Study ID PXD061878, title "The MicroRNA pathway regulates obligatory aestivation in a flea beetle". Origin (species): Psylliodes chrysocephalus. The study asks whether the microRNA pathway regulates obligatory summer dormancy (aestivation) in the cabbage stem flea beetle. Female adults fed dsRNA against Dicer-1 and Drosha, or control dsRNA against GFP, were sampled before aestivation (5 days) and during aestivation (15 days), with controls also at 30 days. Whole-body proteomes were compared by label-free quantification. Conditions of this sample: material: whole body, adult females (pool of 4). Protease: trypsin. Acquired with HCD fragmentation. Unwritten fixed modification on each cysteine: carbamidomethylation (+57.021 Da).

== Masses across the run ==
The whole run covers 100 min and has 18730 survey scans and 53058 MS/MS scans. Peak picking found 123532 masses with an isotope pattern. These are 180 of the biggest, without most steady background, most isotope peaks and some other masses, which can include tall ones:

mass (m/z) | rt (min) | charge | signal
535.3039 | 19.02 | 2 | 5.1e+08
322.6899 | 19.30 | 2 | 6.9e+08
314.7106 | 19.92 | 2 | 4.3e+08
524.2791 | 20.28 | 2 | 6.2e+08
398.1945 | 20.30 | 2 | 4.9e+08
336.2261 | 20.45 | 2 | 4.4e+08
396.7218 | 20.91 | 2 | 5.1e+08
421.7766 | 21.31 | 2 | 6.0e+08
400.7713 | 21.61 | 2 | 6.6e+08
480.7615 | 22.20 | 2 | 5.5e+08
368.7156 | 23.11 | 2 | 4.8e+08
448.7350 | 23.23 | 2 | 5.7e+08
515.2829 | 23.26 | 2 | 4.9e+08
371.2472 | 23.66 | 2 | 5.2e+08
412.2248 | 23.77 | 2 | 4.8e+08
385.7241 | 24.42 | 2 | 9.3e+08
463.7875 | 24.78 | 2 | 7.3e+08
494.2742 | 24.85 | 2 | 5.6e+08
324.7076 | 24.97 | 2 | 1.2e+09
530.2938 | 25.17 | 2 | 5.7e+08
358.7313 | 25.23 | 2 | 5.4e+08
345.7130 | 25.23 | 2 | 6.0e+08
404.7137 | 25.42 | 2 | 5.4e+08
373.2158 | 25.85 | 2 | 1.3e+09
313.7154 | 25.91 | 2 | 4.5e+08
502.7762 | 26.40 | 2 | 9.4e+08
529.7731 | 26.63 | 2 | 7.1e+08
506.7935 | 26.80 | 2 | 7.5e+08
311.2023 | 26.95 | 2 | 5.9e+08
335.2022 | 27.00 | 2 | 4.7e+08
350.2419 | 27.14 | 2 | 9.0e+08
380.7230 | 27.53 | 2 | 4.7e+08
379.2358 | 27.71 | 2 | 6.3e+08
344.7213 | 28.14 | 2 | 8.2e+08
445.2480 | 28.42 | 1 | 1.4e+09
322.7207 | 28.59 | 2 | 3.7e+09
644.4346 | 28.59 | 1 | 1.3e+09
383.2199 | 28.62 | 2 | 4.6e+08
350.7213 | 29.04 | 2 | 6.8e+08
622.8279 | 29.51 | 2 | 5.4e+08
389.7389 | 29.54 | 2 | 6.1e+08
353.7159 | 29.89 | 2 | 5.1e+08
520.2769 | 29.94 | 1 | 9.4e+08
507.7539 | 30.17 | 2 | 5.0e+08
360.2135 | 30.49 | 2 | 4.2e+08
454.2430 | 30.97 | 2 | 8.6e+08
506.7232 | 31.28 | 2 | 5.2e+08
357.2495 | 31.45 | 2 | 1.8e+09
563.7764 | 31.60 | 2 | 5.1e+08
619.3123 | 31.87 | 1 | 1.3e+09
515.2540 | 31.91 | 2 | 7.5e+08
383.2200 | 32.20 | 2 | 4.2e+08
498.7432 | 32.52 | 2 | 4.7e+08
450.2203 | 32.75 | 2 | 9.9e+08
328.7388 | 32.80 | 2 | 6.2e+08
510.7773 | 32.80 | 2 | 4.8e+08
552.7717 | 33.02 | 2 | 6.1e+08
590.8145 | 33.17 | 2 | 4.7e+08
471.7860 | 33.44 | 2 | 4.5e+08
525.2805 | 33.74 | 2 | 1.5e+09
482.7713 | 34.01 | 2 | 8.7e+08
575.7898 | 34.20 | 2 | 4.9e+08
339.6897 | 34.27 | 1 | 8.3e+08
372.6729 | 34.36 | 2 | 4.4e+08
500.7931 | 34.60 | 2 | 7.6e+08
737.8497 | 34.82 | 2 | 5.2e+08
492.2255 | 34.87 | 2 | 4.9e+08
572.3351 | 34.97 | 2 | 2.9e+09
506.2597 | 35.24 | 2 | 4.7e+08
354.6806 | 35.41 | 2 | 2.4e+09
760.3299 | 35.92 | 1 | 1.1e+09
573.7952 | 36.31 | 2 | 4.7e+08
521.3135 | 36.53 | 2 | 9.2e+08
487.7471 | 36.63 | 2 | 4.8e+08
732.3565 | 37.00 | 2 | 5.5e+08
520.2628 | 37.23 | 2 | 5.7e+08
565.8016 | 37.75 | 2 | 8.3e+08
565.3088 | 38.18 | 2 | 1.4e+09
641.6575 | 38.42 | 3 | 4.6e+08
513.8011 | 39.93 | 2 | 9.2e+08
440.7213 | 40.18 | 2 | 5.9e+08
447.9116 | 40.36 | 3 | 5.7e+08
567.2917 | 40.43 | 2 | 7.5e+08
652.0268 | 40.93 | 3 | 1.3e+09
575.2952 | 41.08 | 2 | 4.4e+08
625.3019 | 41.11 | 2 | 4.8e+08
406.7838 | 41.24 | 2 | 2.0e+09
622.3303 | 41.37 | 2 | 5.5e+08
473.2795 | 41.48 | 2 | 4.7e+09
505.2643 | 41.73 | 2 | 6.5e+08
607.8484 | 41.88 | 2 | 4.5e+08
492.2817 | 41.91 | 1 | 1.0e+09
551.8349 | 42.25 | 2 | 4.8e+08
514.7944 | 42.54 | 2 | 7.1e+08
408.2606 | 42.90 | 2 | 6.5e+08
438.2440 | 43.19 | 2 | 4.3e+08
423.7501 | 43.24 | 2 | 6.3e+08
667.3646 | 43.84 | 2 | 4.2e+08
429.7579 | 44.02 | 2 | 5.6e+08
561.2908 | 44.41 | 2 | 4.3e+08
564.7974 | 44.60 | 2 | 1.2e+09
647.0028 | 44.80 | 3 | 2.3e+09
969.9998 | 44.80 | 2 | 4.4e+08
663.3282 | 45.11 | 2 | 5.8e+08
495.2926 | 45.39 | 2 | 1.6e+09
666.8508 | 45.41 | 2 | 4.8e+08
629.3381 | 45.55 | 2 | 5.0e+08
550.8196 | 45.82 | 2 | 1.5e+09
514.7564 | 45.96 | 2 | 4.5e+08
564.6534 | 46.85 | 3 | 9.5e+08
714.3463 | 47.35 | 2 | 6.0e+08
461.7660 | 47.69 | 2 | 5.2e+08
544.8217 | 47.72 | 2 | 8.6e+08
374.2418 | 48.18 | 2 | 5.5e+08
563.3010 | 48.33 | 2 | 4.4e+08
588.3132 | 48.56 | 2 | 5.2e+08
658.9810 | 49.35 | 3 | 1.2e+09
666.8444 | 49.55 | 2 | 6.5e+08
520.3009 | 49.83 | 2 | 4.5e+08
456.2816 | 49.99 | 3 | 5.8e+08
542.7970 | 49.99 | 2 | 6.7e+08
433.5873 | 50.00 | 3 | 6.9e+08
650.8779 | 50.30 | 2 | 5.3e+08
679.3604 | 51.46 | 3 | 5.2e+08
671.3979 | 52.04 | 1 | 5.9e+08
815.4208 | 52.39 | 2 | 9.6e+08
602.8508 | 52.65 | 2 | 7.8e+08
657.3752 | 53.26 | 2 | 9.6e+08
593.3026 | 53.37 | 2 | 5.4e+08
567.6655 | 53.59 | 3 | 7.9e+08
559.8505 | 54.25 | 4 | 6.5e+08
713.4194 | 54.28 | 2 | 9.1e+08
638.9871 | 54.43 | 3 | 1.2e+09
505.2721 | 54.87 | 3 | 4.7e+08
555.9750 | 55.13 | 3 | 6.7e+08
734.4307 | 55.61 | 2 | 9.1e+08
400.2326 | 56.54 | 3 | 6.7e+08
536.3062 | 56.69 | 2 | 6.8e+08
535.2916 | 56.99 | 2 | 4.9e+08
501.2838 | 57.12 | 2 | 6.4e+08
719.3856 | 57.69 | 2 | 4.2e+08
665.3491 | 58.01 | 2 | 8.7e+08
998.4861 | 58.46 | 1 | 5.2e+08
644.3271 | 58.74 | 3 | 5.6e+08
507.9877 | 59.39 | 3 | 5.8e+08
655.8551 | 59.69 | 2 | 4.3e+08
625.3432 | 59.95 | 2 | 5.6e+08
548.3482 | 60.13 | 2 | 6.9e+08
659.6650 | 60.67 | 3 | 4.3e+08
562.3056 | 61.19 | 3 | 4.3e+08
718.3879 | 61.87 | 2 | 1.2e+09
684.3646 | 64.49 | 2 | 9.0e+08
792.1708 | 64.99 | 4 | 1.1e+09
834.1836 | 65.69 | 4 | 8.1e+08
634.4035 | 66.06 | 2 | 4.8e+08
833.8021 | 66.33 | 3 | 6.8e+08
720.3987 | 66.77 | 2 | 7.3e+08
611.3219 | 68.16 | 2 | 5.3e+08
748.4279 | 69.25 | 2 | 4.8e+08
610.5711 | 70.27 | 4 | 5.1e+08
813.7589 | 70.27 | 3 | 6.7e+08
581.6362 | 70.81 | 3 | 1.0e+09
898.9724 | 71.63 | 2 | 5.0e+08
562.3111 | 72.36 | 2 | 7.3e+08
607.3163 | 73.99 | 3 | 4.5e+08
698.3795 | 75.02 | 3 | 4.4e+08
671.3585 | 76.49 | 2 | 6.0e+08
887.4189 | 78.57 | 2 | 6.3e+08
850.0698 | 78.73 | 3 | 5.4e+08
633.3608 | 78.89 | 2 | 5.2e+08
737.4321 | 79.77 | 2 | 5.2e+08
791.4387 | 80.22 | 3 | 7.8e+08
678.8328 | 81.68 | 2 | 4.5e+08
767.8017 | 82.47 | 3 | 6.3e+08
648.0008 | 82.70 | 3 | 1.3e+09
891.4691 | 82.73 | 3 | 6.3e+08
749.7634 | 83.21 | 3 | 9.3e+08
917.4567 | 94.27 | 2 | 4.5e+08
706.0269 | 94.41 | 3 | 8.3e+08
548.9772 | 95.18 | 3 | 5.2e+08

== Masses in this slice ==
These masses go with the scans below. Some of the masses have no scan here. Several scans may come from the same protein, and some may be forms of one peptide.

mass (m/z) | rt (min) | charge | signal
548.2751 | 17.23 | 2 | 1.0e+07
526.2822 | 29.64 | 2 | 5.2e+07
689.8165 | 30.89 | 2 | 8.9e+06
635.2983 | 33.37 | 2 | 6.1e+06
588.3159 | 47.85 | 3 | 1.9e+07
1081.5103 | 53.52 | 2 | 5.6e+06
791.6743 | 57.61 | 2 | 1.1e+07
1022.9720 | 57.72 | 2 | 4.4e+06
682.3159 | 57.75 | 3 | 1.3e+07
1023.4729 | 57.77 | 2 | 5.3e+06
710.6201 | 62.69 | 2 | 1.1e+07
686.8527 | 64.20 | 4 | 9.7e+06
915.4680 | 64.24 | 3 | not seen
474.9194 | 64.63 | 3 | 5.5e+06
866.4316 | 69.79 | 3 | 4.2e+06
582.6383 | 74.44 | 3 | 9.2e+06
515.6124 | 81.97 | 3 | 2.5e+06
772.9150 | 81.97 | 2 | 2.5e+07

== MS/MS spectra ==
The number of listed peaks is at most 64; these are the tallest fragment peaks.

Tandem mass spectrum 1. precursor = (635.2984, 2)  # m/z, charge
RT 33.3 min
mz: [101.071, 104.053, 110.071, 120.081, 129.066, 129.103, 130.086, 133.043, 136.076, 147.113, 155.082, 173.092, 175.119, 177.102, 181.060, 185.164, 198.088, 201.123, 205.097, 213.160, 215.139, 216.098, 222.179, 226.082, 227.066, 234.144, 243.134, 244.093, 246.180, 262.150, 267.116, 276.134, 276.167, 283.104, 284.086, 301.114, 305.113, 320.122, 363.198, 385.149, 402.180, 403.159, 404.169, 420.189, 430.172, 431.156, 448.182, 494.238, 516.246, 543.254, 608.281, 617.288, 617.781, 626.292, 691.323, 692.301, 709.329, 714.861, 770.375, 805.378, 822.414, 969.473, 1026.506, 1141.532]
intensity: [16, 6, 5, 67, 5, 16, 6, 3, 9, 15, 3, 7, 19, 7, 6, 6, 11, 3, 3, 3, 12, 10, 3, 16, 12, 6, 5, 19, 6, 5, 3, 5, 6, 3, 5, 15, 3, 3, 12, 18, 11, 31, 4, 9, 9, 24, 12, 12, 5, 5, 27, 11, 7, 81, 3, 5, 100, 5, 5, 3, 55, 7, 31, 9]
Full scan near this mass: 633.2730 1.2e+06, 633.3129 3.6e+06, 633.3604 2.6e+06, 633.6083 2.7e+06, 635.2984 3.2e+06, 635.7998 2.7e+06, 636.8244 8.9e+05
Putative peptide: QDGFITNMTSR
Probability: 99%
Not ruled out: none
Protein: ATPase V1 complex subunit H C-terminal domain-containing protein (PSYICH_LOCUS10619, A0A9P0D3Q9)
Peak annotations:
m/z 101.071: a1
m/z 104.053: immonium M
m/z 120.081: immonium F
m/z 175.119: y1
m/z 177.102: internal-GF-CO
m/z 205.097: internal-GF
m/z 215.139: internal-IT
m/z 216.098: a2
m/z 226.082: b2-H2O
m/z 227.066: b2-NH3
m/z 244.093: b2
m/z 262.150: y2
m/z 283.104: b3-H2O
m/z 284.086: b3-NH3
m/z 301.114: b3
m/z 320.122: internal-DGF
m/z 363.198: y3
m/z 420.189: a4
m/z 430.172: b4-H2O
m/z 431.156: b4-NH3
m/z 448.182: b4
m/z 494.238: y4
m/z 543.254: b5-H2O
m/z 608.281: y5
m/z 626.292: precursor-H2O^2+
m/z 691.323: y6-H2O
m/z 692.301: y6-NH3
m/z 709.329: y6
m/z 805.378: y7-NH3
m/z 822.414: y7
m/z 969.473: y8
m/z 1026.506: y9
m/z 1141.532: y10

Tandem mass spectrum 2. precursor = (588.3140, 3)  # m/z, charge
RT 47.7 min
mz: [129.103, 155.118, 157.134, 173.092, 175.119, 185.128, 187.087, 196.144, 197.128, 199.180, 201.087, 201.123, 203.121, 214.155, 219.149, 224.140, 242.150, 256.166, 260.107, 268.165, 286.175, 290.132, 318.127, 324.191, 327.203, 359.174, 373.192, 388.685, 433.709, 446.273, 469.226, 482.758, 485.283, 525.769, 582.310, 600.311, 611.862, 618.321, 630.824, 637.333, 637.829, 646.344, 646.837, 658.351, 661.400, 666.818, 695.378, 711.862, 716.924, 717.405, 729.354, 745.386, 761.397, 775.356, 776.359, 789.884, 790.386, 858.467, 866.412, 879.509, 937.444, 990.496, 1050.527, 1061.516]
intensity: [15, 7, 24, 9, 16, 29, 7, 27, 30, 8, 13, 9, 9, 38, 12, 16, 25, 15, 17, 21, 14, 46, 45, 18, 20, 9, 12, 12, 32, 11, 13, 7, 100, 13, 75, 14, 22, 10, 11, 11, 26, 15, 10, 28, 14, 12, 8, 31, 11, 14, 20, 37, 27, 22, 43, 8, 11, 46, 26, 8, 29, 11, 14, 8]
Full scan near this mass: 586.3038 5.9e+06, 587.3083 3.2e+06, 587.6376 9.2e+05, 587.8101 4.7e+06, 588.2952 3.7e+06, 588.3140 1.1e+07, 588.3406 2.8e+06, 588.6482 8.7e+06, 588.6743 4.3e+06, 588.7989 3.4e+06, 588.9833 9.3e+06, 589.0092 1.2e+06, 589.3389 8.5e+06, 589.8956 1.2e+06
Putative peptide: QLVMQLLAHEDPNVR
Probability: 99%
Not ruled out: none
Protein: ATPase V1 complex subunit H C-terminal domain-containing protein (PSYICH_LOCUS10619, A0A9P0D3Q9)
Peak annotations:
m/z 157.134: internal-LA-CO
m/z 175.119: y1
m/z 185.128: internal-LA
m/z 214.155: a2
m/z 224.140: b2-H2O
m/z 242.150: b2
m/z 260.107: internal-MQ
m/z 324.191: b3-NH3
m/z 359.174: internal-VMQ
m/z 373.192: internal-MQL
m/z 433.709: y7^2+
m/z 469.226: y8^2+
m/z 485.283: y4
m/z 525.769: y9^2+
m/z 582.310: b10^2+
m/z 600.311: b5
m/z 630.824: b11-H2O^2+
m/z 637.333: y11-H2O^2+
m/z 637.829: y11-NH3^2+
m/z 646.344: y11^2+
m/z 711.862: y12^2+
m/z 729.354: y6
m/z 761.397: y13^2+
m/z 866.412: y7
m/z 879.509: b8-H2O
m/z 937.444: y8
m/z 1050.527: y9

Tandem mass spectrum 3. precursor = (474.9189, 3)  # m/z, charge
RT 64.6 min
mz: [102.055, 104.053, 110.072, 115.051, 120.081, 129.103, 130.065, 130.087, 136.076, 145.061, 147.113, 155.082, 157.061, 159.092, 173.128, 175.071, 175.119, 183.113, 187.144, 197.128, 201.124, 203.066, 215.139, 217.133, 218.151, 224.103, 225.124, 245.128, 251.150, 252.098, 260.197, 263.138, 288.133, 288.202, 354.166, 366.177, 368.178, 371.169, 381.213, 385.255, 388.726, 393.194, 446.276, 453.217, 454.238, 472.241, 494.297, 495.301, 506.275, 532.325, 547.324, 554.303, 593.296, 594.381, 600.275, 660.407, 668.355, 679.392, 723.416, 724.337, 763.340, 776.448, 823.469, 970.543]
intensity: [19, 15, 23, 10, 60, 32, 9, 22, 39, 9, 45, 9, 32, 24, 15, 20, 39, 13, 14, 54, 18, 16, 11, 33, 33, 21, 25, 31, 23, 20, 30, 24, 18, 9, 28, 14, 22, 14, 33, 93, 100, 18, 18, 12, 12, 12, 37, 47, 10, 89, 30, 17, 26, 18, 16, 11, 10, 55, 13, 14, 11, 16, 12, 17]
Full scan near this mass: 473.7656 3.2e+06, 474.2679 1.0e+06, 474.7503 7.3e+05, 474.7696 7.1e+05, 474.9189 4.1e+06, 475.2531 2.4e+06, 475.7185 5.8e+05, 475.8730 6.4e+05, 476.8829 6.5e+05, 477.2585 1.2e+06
Putative peptide: SDLHFYLTWLK
Probability: 99%
Not ruled out: none
Protein: ATPase V1 complex subunit H C-terminal domain-containing protein (PSYICH_LOCUS10619, A0A9P0D3Q9)
Peak annotations:
m/z 110.072: immonium H
m/z 120.081: immonium F
m/z 129.103: y1-H2O
m/z 130.087: y1-NH3
m/z 136.076: immonium Y
m/z 147.113: y1
m/z 159.092: immonium W
m/z 175.071: a2
m/z 203.066: b2
m/z 260.197: y2
m/z 366.177: internal-DLH
m/z 446.276: y3
m/z 547.324: y4
m/z 554.303: y8^2+
m/z 600.275: b5
m/z 660.407: y5
m/z 668.355: y10^2+
m/z 763.340: b6
m/z 823.469: y6
m/z 970.543: y7

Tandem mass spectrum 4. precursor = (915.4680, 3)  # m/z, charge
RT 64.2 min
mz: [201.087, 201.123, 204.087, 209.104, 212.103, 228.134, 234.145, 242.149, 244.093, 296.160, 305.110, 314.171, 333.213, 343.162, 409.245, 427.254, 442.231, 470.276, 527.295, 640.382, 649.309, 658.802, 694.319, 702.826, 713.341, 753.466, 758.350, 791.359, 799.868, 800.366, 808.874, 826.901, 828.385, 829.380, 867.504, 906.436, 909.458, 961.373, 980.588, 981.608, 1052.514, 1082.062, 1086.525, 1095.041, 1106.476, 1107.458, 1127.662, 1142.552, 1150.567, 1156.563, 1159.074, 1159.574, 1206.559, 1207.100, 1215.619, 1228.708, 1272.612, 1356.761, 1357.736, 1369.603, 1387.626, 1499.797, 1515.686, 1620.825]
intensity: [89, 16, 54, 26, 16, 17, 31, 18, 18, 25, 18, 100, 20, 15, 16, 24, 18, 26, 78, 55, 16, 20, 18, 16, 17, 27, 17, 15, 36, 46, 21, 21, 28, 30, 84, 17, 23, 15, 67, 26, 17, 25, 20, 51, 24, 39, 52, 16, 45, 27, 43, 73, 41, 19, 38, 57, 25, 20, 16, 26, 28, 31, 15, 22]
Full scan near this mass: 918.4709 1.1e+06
Putative peptide: EALLQSDRDQCAQTFLNLLGHVSK picked at isotope +1
Probability: 99%
Not ruled out: none
Protein: ATPase V1 complex subunit H C-terminal domain-containing protein (PSYICH_LOCUS10619, A0A9P0D3Q9)
Peak annotations:
m/z 201.087: b2
m/z 228.134: internal-LN
m/z 234.145: y2
m/z 242.149: internal-LQ
m/z 244.093: internal-DQ
m/z 296.160: b3-H2O
m/z 314.171: b3
m/z 333.213: y3
m/z 409.245: b4-H2O
m/z 427.254: b4
m/z 470.276: y4
m/z 527.295: y5
m/z 640.382: y6
m/z 658.802: b11^2+
m/z 694.319: b12^2+
m/z 753.466: y7
m/z 758.350: b13^2+
m/z 799.868: b14-H2O^2+
m/z 800.366: b14-NH3^2+
m/z 808.874: b14^2+
m/z 867.504: y8
m/z 909.458: precursor-NH3^3+
m/z 980.588: y9
m/z 1052.514: b18^2+
m/z 1086.525: y19-NH3^2+
m/z 1095.041: y19^2+
m/z 1127.662: y10
m/z 1150.567: y20-NH3^2+
m/z 1156.563: b10
m/z 1159.074: y20^2+
m/z 1159.574: y20^2+ 13C
m/z 1207.100: y21-NH3^2+
m/z 1215.619: y21^2+
m/z 1228.708: y11
m/z 1356.761: y12
m/z 1369.603: b12-H2O
m/z 1387.626: b12
m/z 1515.686: b13

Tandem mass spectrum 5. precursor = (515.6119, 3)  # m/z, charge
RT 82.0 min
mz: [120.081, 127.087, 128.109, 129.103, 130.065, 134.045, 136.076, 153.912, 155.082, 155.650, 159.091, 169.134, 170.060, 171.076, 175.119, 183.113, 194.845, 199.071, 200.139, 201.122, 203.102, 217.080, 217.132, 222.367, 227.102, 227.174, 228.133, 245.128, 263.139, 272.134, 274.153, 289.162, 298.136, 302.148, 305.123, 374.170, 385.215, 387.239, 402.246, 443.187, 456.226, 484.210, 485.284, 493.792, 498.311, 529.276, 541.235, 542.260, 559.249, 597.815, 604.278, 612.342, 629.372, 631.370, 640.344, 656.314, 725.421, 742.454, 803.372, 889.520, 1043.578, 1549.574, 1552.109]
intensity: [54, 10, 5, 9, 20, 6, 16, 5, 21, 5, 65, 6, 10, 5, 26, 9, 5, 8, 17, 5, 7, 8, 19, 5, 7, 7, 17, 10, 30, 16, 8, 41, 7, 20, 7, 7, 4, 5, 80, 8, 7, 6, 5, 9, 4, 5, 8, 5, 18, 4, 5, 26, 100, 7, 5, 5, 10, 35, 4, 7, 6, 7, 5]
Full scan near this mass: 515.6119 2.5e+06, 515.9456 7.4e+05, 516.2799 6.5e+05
Putative peptide: ESVWGPFLNLLNR
Probability: 99%
Not ruled out: none
Protein: ATPase V1 complex subunit H C-terminal domain-containing protein (PSYICH_LOCUS10619, A0A9P0D3Q9)
Peak annotations:
m/z 120.081: immonium F
m/z 127.087: internal-GP-CO
m/z 155.082: internal-GP
m/z 159.091: immonium W
m/z 175.119: y1
m/z 199.071: b2-H2O
m/z 200.139: internal-LN-CO
m/z 217.080: b2
m/z 217.132: internal-PF-CO
m/z 227.174: internal-LL
m/z 228.133: internal-LN
m/z 245.128: internal-PF
m/z 272.134: y2-NH3
m/z 289.162: y2
m/z 298.136: b3-H2O
m/z 302.148: internal-GPF
m/z 385.215: y3-NH3
m/z 402.246: y3
m/z 485.284: y8-NH3^2+
m/z 493.792: y8^2+
m/z 541.235: b5-H2O
m/z 559.249: b5
m/z 612.342: y5-NH3
m/z 629.372: y5
m/z 725.421: y6-NH3
m/z 742.454: y6
m/z 803.372: b7
m/z 889.520: y7

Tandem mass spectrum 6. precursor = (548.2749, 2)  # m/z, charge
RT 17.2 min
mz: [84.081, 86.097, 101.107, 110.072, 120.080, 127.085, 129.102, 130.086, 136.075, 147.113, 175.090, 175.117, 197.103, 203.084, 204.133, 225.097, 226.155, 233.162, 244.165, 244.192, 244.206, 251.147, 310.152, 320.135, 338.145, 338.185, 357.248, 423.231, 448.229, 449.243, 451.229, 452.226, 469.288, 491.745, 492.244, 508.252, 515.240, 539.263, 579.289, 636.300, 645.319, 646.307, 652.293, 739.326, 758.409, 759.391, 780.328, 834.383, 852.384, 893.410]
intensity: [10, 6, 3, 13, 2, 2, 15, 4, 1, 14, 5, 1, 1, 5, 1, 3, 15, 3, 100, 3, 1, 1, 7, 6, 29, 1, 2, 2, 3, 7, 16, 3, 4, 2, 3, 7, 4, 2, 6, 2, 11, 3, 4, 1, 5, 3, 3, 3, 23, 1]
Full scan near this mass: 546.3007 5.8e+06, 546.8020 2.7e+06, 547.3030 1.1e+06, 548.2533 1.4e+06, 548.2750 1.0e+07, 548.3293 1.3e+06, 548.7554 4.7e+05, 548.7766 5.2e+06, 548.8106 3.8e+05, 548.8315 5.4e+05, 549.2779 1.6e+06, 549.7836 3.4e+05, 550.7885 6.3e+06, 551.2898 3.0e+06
Putative peptide: (+42.01)-ASHLGAGTDPK
Probability: 99%
Not ruled out: none
Protein: ATPase V1 complex subunit H C-terminal domain-containing protein (PSYICH_LOCUS10619, A0A9P0D3Q9)
Peak annotations:
m/z 84.081: immonium K-NH3
m/z 86.097: immonium L/I
m/z 101.107: immonium K
m/z 110.072: immonium H
m/z 129.102: y1-H2O
m/z 130.086: y1-NH3
m/z 147.113: y1
m/z 197.103: internal-SH-CO
m/z 225.097: internal-SH
m/z 226.155: y2-H2O
m/z 244.165: y2
m/z 251.147: internal-HL
m/z 310.152: a3
m/z 320.135: b3-H2O
m/z 338.145: b3
m/z 451.229: b4
m/z 508.252: b5
m/z 579.289: b6
m/z 645.319: y7
m/z 758.409: y8
m/z 852.384: b9

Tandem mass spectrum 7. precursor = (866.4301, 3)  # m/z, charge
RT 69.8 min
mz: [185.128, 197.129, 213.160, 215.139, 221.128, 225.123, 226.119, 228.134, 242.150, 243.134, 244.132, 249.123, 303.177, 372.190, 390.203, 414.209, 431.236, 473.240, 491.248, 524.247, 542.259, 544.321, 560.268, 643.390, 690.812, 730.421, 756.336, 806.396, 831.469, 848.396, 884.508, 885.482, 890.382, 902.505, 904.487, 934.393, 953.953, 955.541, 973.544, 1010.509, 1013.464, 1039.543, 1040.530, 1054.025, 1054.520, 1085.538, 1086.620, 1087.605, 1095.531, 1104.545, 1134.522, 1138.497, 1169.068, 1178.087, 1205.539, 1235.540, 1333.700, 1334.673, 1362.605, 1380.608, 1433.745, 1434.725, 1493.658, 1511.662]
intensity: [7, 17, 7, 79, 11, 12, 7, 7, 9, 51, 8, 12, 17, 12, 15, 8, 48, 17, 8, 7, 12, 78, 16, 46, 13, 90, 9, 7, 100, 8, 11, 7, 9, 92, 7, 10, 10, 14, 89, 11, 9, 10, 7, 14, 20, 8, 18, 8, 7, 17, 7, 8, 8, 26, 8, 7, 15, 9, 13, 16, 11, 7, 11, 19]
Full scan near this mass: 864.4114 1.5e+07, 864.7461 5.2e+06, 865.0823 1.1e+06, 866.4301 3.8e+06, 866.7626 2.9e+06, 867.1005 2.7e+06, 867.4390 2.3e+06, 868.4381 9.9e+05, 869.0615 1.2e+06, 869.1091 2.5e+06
Putative peptide: EIFTSLDDDKTDMLAATSVLQQR
Probability: 99%
Not ruled out: none
Protein: ATPase V1 complex subunit H C-terminal domain-containing protein (PSYICH_LOCUS10619, A0A9P0D3Q9)
Peak annotations:
m/z 185.128: internal-LA
m/z 213.160: internal-VL
m/z 215.139: a2
m/z 221.128: internal-FT-CO
m/z 225.123: b2-H2O
m/z 242.150: internal-LQ
m/z 243.134: b2
m/z 244.132: internal-DK
m/z 249.123: internal-FT
m/z 303.177: y2
m/z 372.190: b3-H2O
m/z 390.203: b3
m/z 414.209: y3-NH3
m/z 431.236: y3
m/z 473.240: b4-H2O
m/z 491.248: b4
m/z 544.321: y4
m/z 560.268: b5-H2O
m/z 643.390: y5
m/z 690.812: b12^2+
m/z 730.421: y6
m/z 756.336: b13^2+
m/z 806.396: b7
m/z 831.469: y7
m/z 848.396: b15^2+
m/z 885.482: y8-NH3
m/z 902.505: y8
m/z 953.953: y17^2+
m/z 955.541: y9-H2O
m/z 973.544: y9
m/z 1010.509: y18^2+
m/z 1054.025: y19^2+
m/z 1054.520: y19^2+ 13C
m/z 1086.620: y10
m/z 1095.531: y20-H2O^2+
m/z 1104.545: y20^2+
m/z 1169.068: y21-H2O^2+
m/z 1178.087: y21^2+
m/z 1362.605: b12-H2O
m/z 1380.608: b12
m/z 1433.745: y13
m/z 1493.658: b13-H2O
m/z 1511.662: b13

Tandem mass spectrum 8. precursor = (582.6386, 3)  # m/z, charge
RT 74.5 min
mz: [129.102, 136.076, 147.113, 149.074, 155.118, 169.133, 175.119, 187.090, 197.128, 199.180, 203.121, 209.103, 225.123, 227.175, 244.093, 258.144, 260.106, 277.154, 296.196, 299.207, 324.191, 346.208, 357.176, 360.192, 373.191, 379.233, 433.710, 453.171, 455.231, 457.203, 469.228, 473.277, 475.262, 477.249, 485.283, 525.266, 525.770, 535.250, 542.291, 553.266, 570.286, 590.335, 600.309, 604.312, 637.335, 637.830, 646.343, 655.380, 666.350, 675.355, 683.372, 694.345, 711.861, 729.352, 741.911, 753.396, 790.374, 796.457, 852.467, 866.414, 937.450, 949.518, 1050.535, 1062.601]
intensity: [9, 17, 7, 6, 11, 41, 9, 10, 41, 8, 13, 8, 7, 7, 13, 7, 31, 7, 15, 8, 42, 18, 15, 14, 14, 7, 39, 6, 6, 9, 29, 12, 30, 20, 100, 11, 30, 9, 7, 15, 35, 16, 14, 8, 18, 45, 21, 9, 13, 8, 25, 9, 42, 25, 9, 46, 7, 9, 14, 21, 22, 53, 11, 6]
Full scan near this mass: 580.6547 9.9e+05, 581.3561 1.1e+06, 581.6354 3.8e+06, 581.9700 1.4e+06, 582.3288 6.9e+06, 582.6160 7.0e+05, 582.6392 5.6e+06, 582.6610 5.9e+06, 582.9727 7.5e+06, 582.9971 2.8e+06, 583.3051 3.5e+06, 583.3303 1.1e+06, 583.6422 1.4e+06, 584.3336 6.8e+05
Compared with scan 2, the neutral mass is about 17.03 Da lighter. The peaks in common include scan 2's y7, y7^2+, y8, y8^2+, y9, y9^2+, y11^2+ and y12^2+. Moved by the same mass: that scan's b2 to 225.123.
Putative peptide: (-17.03)-QLVMQLLAHEDPNVR
Probability: 99%
Not ruled out: none
Protein: ATPase V1 complex subunit H C-terminal domain-containing protein (PSYICH_LOCUS10619, A0A9P0D3Q9)
Peak annotations:
m/z 175.119: y1
m/z 197.128: a2
m/z 199.180: internal-LL-CO
m/z 209.103: internal-AH
m/z 225.123: b2
m/z 227.175: internal-LL
m/z 260.106: internal-MQ
m/z 296.196: a3
m/z 324.191: b3
m/z 373.191: internal-MQL
m/z 433.710: y7^2+
m/z 453.171: internal-AHED
m/z 455.231: b4
m/z 469.228: y8^2+
m/z 485.283: y4
m/z 525.770: y9^2+
m/z 600.309: y5
m/z 637.335: y11-H2O^2+
m/z 637.830: y11-NH3^2+
m/z 646.343: y11^2+
m/z 711.861: y12^2+
m/z 729.352: y6
m/z 866.414: y7
m/z 937.450: y8
m/z 1050.535: y9

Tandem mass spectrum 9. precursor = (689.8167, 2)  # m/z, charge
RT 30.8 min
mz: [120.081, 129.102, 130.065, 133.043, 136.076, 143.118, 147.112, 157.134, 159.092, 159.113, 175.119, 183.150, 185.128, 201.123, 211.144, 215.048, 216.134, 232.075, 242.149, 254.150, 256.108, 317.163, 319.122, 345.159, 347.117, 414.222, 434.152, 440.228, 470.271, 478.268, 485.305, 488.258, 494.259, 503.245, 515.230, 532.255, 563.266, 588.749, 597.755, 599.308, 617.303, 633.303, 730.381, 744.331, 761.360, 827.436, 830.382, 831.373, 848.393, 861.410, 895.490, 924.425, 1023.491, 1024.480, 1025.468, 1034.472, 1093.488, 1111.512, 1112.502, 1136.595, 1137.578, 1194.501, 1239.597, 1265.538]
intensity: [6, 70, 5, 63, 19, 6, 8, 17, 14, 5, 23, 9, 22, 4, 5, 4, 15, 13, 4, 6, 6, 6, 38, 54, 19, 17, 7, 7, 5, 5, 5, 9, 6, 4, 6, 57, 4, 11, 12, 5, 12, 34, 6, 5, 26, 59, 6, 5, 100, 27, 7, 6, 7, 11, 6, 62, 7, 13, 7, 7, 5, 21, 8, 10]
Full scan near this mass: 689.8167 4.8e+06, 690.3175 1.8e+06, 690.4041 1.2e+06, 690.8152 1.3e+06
Putative peptide: IACWSQTPMER
Probability: 99%
Not ruled out: none
Protein: ATPase V1 complex subunit H C-terminal domain-containing protein (PSYICH_LOCUS10619, A0A9P0D3Q9)
Peak annotations:
m/z 133.043: immonium C(cam)
m/z 157.134: a2
m/z 159.092: immonium W
m/z 175.119: y1
m/z 185.128: b2
m/z 232.075: internal-AC
m/z 317.163: a3
m/z 319.122: internal-CW-CO
m/z 345.159: b3
m/z 347.117: internal-CW
m/z 434.152: internal-CWS
m/z 515.230: y4-NH3
m/z 532.255: y4
m/z 588.749: y9-H2O^2+
m/z 597.755: y9^2+
m/z 633.303: y5
m/z 744.331: y6-NH3
m/z 761.360: y6
m/z 830.382: y7-H2O
m/z 831.373: y7-NH3
m/z 848.393: y7
m/z 1034.472: y8
m/z 1194.501: y9
m/z 1265.538: y10

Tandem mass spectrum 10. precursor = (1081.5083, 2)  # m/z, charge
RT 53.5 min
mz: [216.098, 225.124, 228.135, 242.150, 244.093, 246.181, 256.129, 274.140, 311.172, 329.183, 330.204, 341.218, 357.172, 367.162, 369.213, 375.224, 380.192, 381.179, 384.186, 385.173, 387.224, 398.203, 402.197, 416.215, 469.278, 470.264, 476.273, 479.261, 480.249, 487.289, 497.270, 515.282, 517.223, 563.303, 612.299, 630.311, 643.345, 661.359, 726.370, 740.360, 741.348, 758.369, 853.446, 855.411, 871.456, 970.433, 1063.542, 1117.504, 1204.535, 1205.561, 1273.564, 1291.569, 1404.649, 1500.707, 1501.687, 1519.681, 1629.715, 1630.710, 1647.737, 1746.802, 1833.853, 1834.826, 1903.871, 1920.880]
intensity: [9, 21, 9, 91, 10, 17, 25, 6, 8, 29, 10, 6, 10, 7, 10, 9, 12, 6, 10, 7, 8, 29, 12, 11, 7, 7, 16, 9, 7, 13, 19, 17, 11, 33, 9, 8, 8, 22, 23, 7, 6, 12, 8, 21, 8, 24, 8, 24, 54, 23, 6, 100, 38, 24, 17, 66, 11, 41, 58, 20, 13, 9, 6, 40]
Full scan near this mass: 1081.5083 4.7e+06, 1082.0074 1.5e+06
Putative peptide: LQSSVQDLSSFDEYSTEVK
Probability: 99%
Not ruled out: none
Protein: ATPase V1 complex subunit H C-terminal domain-containing protein (PSYICH_LOCUS10619, A0A9P0D3Q9)
Peak annotations:
m/z 216.098: internal-QS
m/z 225.124: b2-NH3
m/z 228.135: internal-VQ
m/z 242.150: b2
m/z 244.093: internal-QD
m/z 246.181: y2
m/z 256.129: internal-SSV-H2O
m/z 274.140: internal-SSV
m/z 311.172: b3-H2O
m/z 329.183: b3
m/z 375.224: y3
m/z 398.203: b4-H2O
m/z 402.197: internal-QSSV
m/z 416.215: b4
m/z 476.273: y4
m/z 487.289: a5
m/z 497.270: b5-H2O
m/z 515.282: b5
m/z 563.303: y5
m/z 643.345: b6
m/z 726.370: y6
m/z 740.360: b7-H2O
m/z 741.348: b7-NH3
m/z 758.369: b7
m/z 853.446: b8-H2O
m/z 855.411: y7
m/z 871.456: b8
m/z 970.433: y8
m/z 1117.504: y9
m/z 1204.535: y10
m/z 1273.564: y11-H2O
m/z 1291.569: y11
m/z 1404.649: y12
m/z 1519.681: y13
m/z 1629.715: y14-H2O
m/z 1630.710: y14-NH3
m/z 1647.737: y14
m/z 1746.802: y15
m/z 1833.853: y16
m/z 1920.880: y17

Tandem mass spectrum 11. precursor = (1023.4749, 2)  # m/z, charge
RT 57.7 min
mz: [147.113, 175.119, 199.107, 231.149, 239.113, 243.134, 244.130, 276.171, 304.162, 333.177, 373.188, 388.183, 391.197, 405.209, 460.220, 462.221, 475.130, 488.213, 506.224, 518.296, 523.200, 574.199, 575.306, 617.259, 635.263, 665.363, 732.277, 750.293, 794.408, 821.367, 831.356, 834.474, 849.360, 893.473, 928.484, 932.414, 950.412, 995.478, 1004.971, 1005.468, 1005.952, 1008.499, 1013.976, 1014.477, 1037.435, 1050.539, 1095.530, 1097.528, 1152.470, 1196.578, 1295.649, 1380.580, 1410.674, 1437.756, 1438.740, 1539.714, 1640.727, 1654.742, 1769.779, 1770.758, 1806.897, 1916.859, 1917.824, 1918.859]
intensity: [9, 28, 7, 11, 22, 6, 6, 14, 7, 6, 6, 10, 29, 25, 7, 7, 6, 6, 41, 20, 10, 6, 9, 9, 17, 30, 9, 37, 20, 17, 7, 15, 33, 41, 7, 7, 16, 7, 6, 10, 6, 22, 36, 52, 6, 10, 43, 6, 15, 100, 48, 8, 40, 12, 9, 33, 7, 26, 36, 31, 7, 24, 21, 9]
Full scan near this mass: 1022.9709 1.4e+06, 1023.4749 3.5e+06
Putative peptide: KFDDEDVTSDVEFLTER picked at isotope +1
Probability: 99%
Not ruled out: none
Protein: ATPase V1 complex subunit H C-terminal domain-containing protein (PSYICH_LOCUS10619, A0A9P0D3Q9)
Peak annotations:
m/z 175.119: y1
m/z 276.171: b2
m/z 304.162: y2
m/z 373.188: b3-H2O
m/z 388.183: y3-NH3
m/z 391.197: b3
m/z 405.209: y3
m/z 475.130: internal-DDED
m/z 488.213: b4-H2O
m/z 506.224: b4
m/z 518.296: y4
m/z 617.259: b5-H2O
m/z 635.263: b5
m/z 665.363: y5
m/z 732.277: b6-H2O
m/z 750.293: b6
m/z 794.408: y6
m/z 821.367: a7
m/z 831.356: b7-H2O
m/z 849.360: b7
m/z 893.473: y7
m/z 950.412: b8
m/z 1008.499: y8
m/z 1013.976: precursor-H2O^2+
m/z 1014.477: precursor-H2O^2+ 13C
m/z 1037.435: b9
m/z 1095.530: y9
m/z 1152.470: b10
m/z 1196.578: y10
m/z 1295.649: y11
m/z 1380.580: b12
m/z 1410.674: y12
m/z 1539.714: y13
m/z 1640.727: b14
m/z 1654.742: y14
m/z 1769.779: y15
m/z 1916.859: y16

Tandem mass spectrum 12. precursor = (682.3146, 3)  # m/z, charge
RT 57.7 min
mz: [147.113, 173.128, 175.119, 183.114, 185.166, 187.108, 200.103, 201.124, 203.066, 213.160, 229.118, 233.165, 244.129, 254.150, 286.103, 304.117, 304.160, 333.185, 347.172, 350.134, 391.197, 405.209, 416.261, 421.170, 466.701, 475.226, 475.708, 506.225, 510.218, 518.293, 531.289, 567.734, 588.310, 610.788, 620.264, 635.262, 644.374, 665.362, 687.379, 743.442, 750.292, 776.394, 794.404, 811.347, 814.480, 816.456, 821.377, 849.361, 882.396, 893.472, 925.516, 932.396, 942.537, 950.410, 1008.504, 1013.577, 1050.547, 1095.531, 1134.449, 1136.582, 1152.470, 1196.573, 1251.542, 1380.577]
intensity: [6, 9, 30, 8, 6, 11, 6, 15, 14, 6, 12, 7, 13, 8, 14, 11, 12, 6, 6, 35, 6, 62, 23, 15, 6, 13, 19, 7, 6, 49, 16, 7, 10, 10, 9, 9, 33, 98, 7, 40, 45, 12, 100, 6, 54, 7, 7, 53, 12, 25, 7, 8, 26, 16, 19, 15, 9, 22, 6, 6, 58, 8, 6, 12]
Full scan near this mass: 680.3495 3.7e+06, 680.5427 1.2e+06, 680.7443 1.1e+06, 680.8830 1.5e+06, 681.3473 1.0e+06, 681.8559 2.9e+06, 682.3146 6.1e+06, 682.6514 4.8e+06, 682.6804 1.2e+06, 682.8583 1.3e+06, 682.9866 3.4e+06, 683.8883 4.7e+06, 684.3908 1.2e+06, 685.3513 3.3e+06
Putative peptide: KFDDEDVTSDVEFLTER
Probability: 99%
Not ruled out: none
Protein: ATPase V1 complex subunit H C-terminal domain-containing protein (PSYICH_LOCUS10619, A0A9P0D3Q9)
Peak annotations:
m/z 173.128: internal-VT-CO
m/z 175.119: y1
m/z 183.114: internal-VT-H2O
m/z 201.124: internal-VT
m/z 203.066: internal-SD
m/z 229.118: internal-VE
m/z 304.160: y2
m/z 333.185: y5^2+
m/z 391.197: b3
m/z 405.209: y3
m/z 466.701: b8-H2O^2+
m/z 475.708: b8^2+
m/z 506.225: b4
m/z 510.218: b9-H2O^2+
m/z 518.293: y4
m/z 567.734: b10-H2O^2+
m/z 635.262: b5
m/z 665.362: y5
m/z 750.292: b6
m/z 776.394: y6-H2O
m/z 794.404: y6
m/z 849.361: b7
m/z 893.472: y7
m/z 932.396: b8-H2O
m/z 950.410: b8
m/z 1008.504: y8
m/z 1095.531: y9
m/z 1134.449: b10-H2O
m/z 1152.470: b10
m/z 1196.573: y10
m/z 1251.542: b11
m/z 1380.577: b12

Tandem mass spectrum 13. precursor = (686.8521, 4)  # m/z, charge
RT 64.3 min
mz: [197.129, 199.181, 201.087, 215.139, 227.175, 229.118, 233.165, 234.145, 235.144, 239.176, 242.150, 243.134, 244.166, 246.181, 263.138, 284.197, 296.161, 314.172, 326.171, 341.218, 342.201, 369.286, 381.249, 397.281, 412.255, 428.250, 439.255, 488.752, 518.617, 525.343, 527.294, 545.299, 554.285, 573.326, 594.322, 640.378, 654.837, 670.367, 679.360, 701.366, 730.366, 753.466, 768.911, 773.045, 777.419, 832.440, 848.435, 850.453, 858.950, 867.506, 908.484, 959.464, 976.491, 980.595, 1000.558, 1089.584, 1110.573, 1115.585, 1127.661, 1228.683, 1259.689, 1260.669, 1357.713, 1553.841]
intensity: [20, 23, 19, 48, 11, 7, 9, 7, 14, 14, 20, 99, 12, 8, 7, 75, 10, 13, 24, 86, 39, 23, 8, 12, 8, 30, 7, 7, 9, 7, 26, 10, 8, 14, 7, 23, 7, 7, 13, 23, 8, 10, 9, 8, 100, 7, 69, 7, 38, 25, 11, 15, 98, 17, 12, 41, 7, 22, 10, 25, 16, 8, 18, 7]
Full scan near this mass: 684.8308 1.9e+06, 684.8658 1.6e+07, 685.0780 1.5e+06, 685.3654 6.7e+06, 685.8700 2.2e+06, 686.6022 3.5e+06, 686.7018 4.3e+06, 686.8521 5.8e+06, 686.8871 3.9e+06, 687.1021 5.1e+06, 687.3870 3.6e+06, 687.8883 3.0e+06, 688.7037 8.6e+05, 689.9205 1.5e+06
Putative peptide: EALLQSDRDQCAQTFLNLLGHVSK picked at isotope +1
Probability: 98%
Not ruled out: none
Protein: ATPase V1 complex subunit H C-terminal domain-containing protein (PSYICH_LOCUS10619, A0A9P0D3Q9)
Peak annotations:
m/z 201.087: b2
m/z 234.145: y2
m/z 284.197: internal-LLG
m/z 296.161: b3-H2O
m/z 314.172: b3
m/z 341.218: internal-LNL
m/z 527.294: y5
m/z 640.378: y6
m/z 670.367: y12-NH3^2+
m/z 701.366: y18^3+
m/z 730.366: y19^3+
m/z 753.466: y7
m/z 773.045: y20^3+
m/z 848.435: y22^3+
m/z 867.506: y8
m/z 980.595: y9
m/z 1127.661: y10

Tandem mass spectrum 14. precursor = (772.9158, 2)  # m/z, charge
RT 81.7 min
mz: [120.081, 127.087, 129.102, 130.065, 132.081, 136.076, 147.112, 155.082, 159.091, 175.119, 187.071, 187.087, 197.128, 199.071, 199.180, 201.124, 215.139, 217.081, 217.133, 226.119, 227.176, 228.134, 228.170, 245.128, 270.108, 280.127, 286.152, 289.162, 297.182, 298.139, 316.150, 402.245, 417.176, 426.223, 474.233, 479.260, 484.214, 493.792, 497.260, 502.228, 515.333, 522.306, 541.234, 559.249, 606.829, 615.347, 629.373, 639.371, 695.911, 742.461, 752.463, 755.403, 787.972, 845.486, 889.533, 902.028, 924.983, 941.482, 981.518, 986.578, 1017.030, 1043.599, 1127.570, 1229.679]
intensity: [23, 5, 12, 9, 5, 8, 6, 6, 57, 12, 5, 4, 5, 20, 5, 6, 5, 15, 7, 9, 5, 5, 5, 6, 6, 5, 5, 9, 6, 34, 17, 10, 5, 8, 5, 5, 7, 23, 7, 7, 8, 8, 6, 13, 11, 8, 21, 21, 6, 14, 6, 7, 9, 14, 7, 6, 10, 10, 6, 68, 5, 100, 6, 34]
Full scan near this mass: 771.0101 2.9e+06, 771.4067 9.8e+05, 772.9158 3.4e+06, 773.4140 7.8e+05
Same neutral mass as scan 5, in a different charge state and at about the same time. Recurring here: scan 5's b5, y1, y2, y3, y5, y6, y7 and y8^2+.
Putative peptide: ESVWGPFLNLLNR
Probability: 99%
Not ruled out: none
Protein: ATPase V1 complex subunit H C-terminal domain-containing protein (PSYICH_LOCUS10619, A0A9P0D3Q9)
Peak annotations:
m/z 120.081: immonium F
m/z 127.087: internal-GP-CO
m/z 155.082: internal-GP
m/z 159.091: immonium W
m/z 175.119: y1
m/z 199.071: b2-H2O
m/z 199.180: internal-LL-CO
m/z 217.081: b2
m/z 217.133: internal-PF-CO
m/z 227.176: internal-LL
m/z 228.134: internal-LN
m/z 245.128: internal-PF
m/z 289.162: y2
m/z 298.139: b3-H2O
m/z 316.150: b3
m/z 402.245: y3
m/z 474.233: a4
m/z 484.214: b4-H2O
m/z 493.792: y8^2+
m/z 502.228: b4
m/z 515.333: y4
m/z 522.306: y9^2+
m/z 541.234: b5-H2O
m/z 559.249: b5
m/z 606.829: y10-NH3^2+
m/z 615.347: y10^2+
m/z 629.373: y5
m/z 742.461: y6
m/z 889.533: y7
m/z 986.578: y8
m/z 1043.599: y9
m/z 1229.679: y10

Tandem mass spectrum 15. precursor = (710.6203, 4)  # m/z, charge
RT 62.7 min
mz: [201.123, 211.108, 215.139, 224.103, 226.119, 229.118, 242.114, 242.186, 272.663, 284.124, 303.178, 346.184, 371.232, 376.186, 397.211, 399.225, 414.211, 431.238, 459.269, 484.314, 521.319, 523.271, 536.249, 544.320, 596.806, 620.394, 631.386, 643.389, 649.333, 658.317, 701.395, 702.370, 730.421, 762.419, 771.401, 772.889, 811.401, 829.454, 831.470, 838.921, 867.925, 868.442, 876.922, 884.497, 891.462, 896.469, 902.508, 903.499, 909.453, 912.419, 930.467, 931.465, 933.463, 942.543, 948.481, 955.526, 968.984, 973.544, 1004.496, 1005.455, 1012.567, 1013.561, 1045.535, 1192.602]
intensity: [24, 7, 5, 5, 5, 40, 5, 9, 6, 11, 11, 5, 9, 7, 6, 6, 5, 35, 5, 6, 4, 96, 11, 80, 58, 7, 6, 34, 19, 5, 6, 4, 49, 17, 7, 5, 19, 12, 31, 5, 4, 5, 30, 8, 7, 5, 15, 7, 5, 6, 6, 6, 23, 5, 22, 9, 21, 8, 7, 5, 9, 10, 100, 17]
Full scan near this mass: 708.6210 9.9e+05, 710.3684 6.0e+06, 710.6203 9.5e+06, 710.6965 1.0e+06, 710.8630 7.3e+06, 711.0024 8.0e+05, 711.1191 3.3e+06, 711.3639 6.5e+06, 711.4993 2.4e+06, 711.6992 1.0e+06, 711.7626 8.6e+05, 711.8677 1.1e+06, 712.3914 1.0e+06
Putative peptide: IKEIFTSLDDDKTDMLAATSVLQQR picked at isotope +1
Probability: 99%
Not ruled out: none
Protein: ATPase V1 complex subunit H C-terminal domain-containing protein (PSYICH_LOCUS10619, A0A9P0D3Q9)
Peak annotations:
m/z 201.123: internal-SL
m/z 229.118: internal-LD
m/z 242.186: b2
m/z 272.663: y4^2+
m/z 303.178: y2
m/z 371.232: b3
m/z 414.211: y3-NH3
m/z 431.238: y3
m/z 484.314: b4
m/z 544.320: y4
m/z 631.386: b5
m/z 643.389: y5
m/z 730.421: y6
m/z 811.401: b14^2+
m/z 831.470: y7
m/z 867.925: b15-H2O^2+
m/z 876.922: b15^2+
m/z 884.497: y8-H2O
m/z 902.508: y8
m/z 933.463: b16^2+
m/z 955.526: y9-H2O
m/z 968.984: b17^2+
m/z 973.544: y9
m/z 1004.496: b18^2+

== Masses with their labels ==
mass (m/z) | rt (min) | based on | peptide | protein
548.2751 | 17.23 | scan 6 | (+42.01)-ASHLGAGTDPK | ATPase V1 complex subunit H C-terminal domain-containing protein (A0A9P0D3Q9)
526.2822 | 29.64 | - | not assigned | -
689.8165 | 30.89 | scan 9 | IACWSQTPMER | ATPase V1 complex subunit H C-terminal domain-containing protein (A0A9P0D3Q9)
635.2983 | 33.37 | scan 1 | QDGFITNMTSR | ATPase V1 complex subunit H C-terminal domain-containing protein (A0A9P0D3Q9)
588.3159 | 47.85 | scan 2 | QLVMQLLAHEDPNVR | ATPase V1 complex subunit H C-terminal domain-containing protein (A0A9P0D3Q9)
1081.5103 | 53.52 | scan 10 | LQSSVQDLSSFDEYSTEVK | ATPase V1 complex subunit H C-terminal domain-containing protein (A0A9P0D3Q9)
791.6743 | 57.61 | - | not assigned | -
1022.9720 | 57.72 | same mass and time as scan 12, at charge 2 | KFDDEDVTSDVEFLTER | ATPase V1 complex subunit H C-terminal domain-containing protein (A0A9P0D3Q9)
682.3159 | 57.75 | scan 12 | KFDDEDVTSDVEFLTER | ATPase V1 complex subunit H C-terminal domain-containing protein (A0A9P0D3Q9)
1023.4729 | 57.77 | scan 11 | KFDDEDVTSDVEFLTER picked at isotope +1 | ATPase V1 complex subunit H C-terminal domain-containing protein (A0A9P0D3Q9)
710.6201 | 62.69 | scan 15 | IKEIFTSLDDDKTDMLAATSVLQQR picked at isotope +1 | ATPase V1 complex subunit H C-terminal domain-containing protein (A0A9P0D3Q9)
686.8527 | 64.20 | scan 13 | EALLQSDRDQCAQTFLNLLGHVSK picked at isotope +1 | ATPase V1 complex subunit H C-terminal domain-containing protein (A0A9P0D3Q9)
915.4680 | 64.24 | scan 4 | EALLQSDRDQCAQTFLNLLGHVSK picked at isotope +1 | ATPase V1 complex subunit H C-terminal domain-containing protein (A0A9P0D3Q9)
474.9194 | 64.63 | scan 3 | SDLHFYLTWLK | ATPase V1 complex subunit H C-terminal domain-containing protein (A0A9P0D3Q9)
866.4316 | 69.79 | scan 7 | EIFTSLDDDKTDMLAATSVLQQR | ATPase V1 complex subunit H C-terminal domain-containing protein (A0A9P0D3Q9)
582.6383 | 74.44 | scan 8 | (-17.03)-QLVMQLLAHEDPNVR | ATPase V1 complex subunit H C-terminal domain-containing protein (A0A9P0D3Q9)
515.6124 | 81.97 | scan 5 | ESVWGPFLNLLNR | ATPase V1 complex subunit H C-terminal domain-containing protein (A0A9P0D3Q9)
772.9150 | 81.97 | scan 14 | ESVWGPFLNLLNR | ATPase V1 complex subunit H C-terminal domain-containing protein (A0A9P0D3Q9)

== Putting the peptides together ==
- Scans 1, 2, 3, 4, 5, 6, 7, 8, 9, 10, 11, 12, 13, 14 and 15: 11 peptides of ATPase V1 complex subunit H C-terminal domain-containing protein (PSYICH_LOCUS10619, A0A9P0D3Q9). These scans cover residues 2-37, 77-100, 134-157, 162-183, 358-393 and 467-481 of its 524 residues.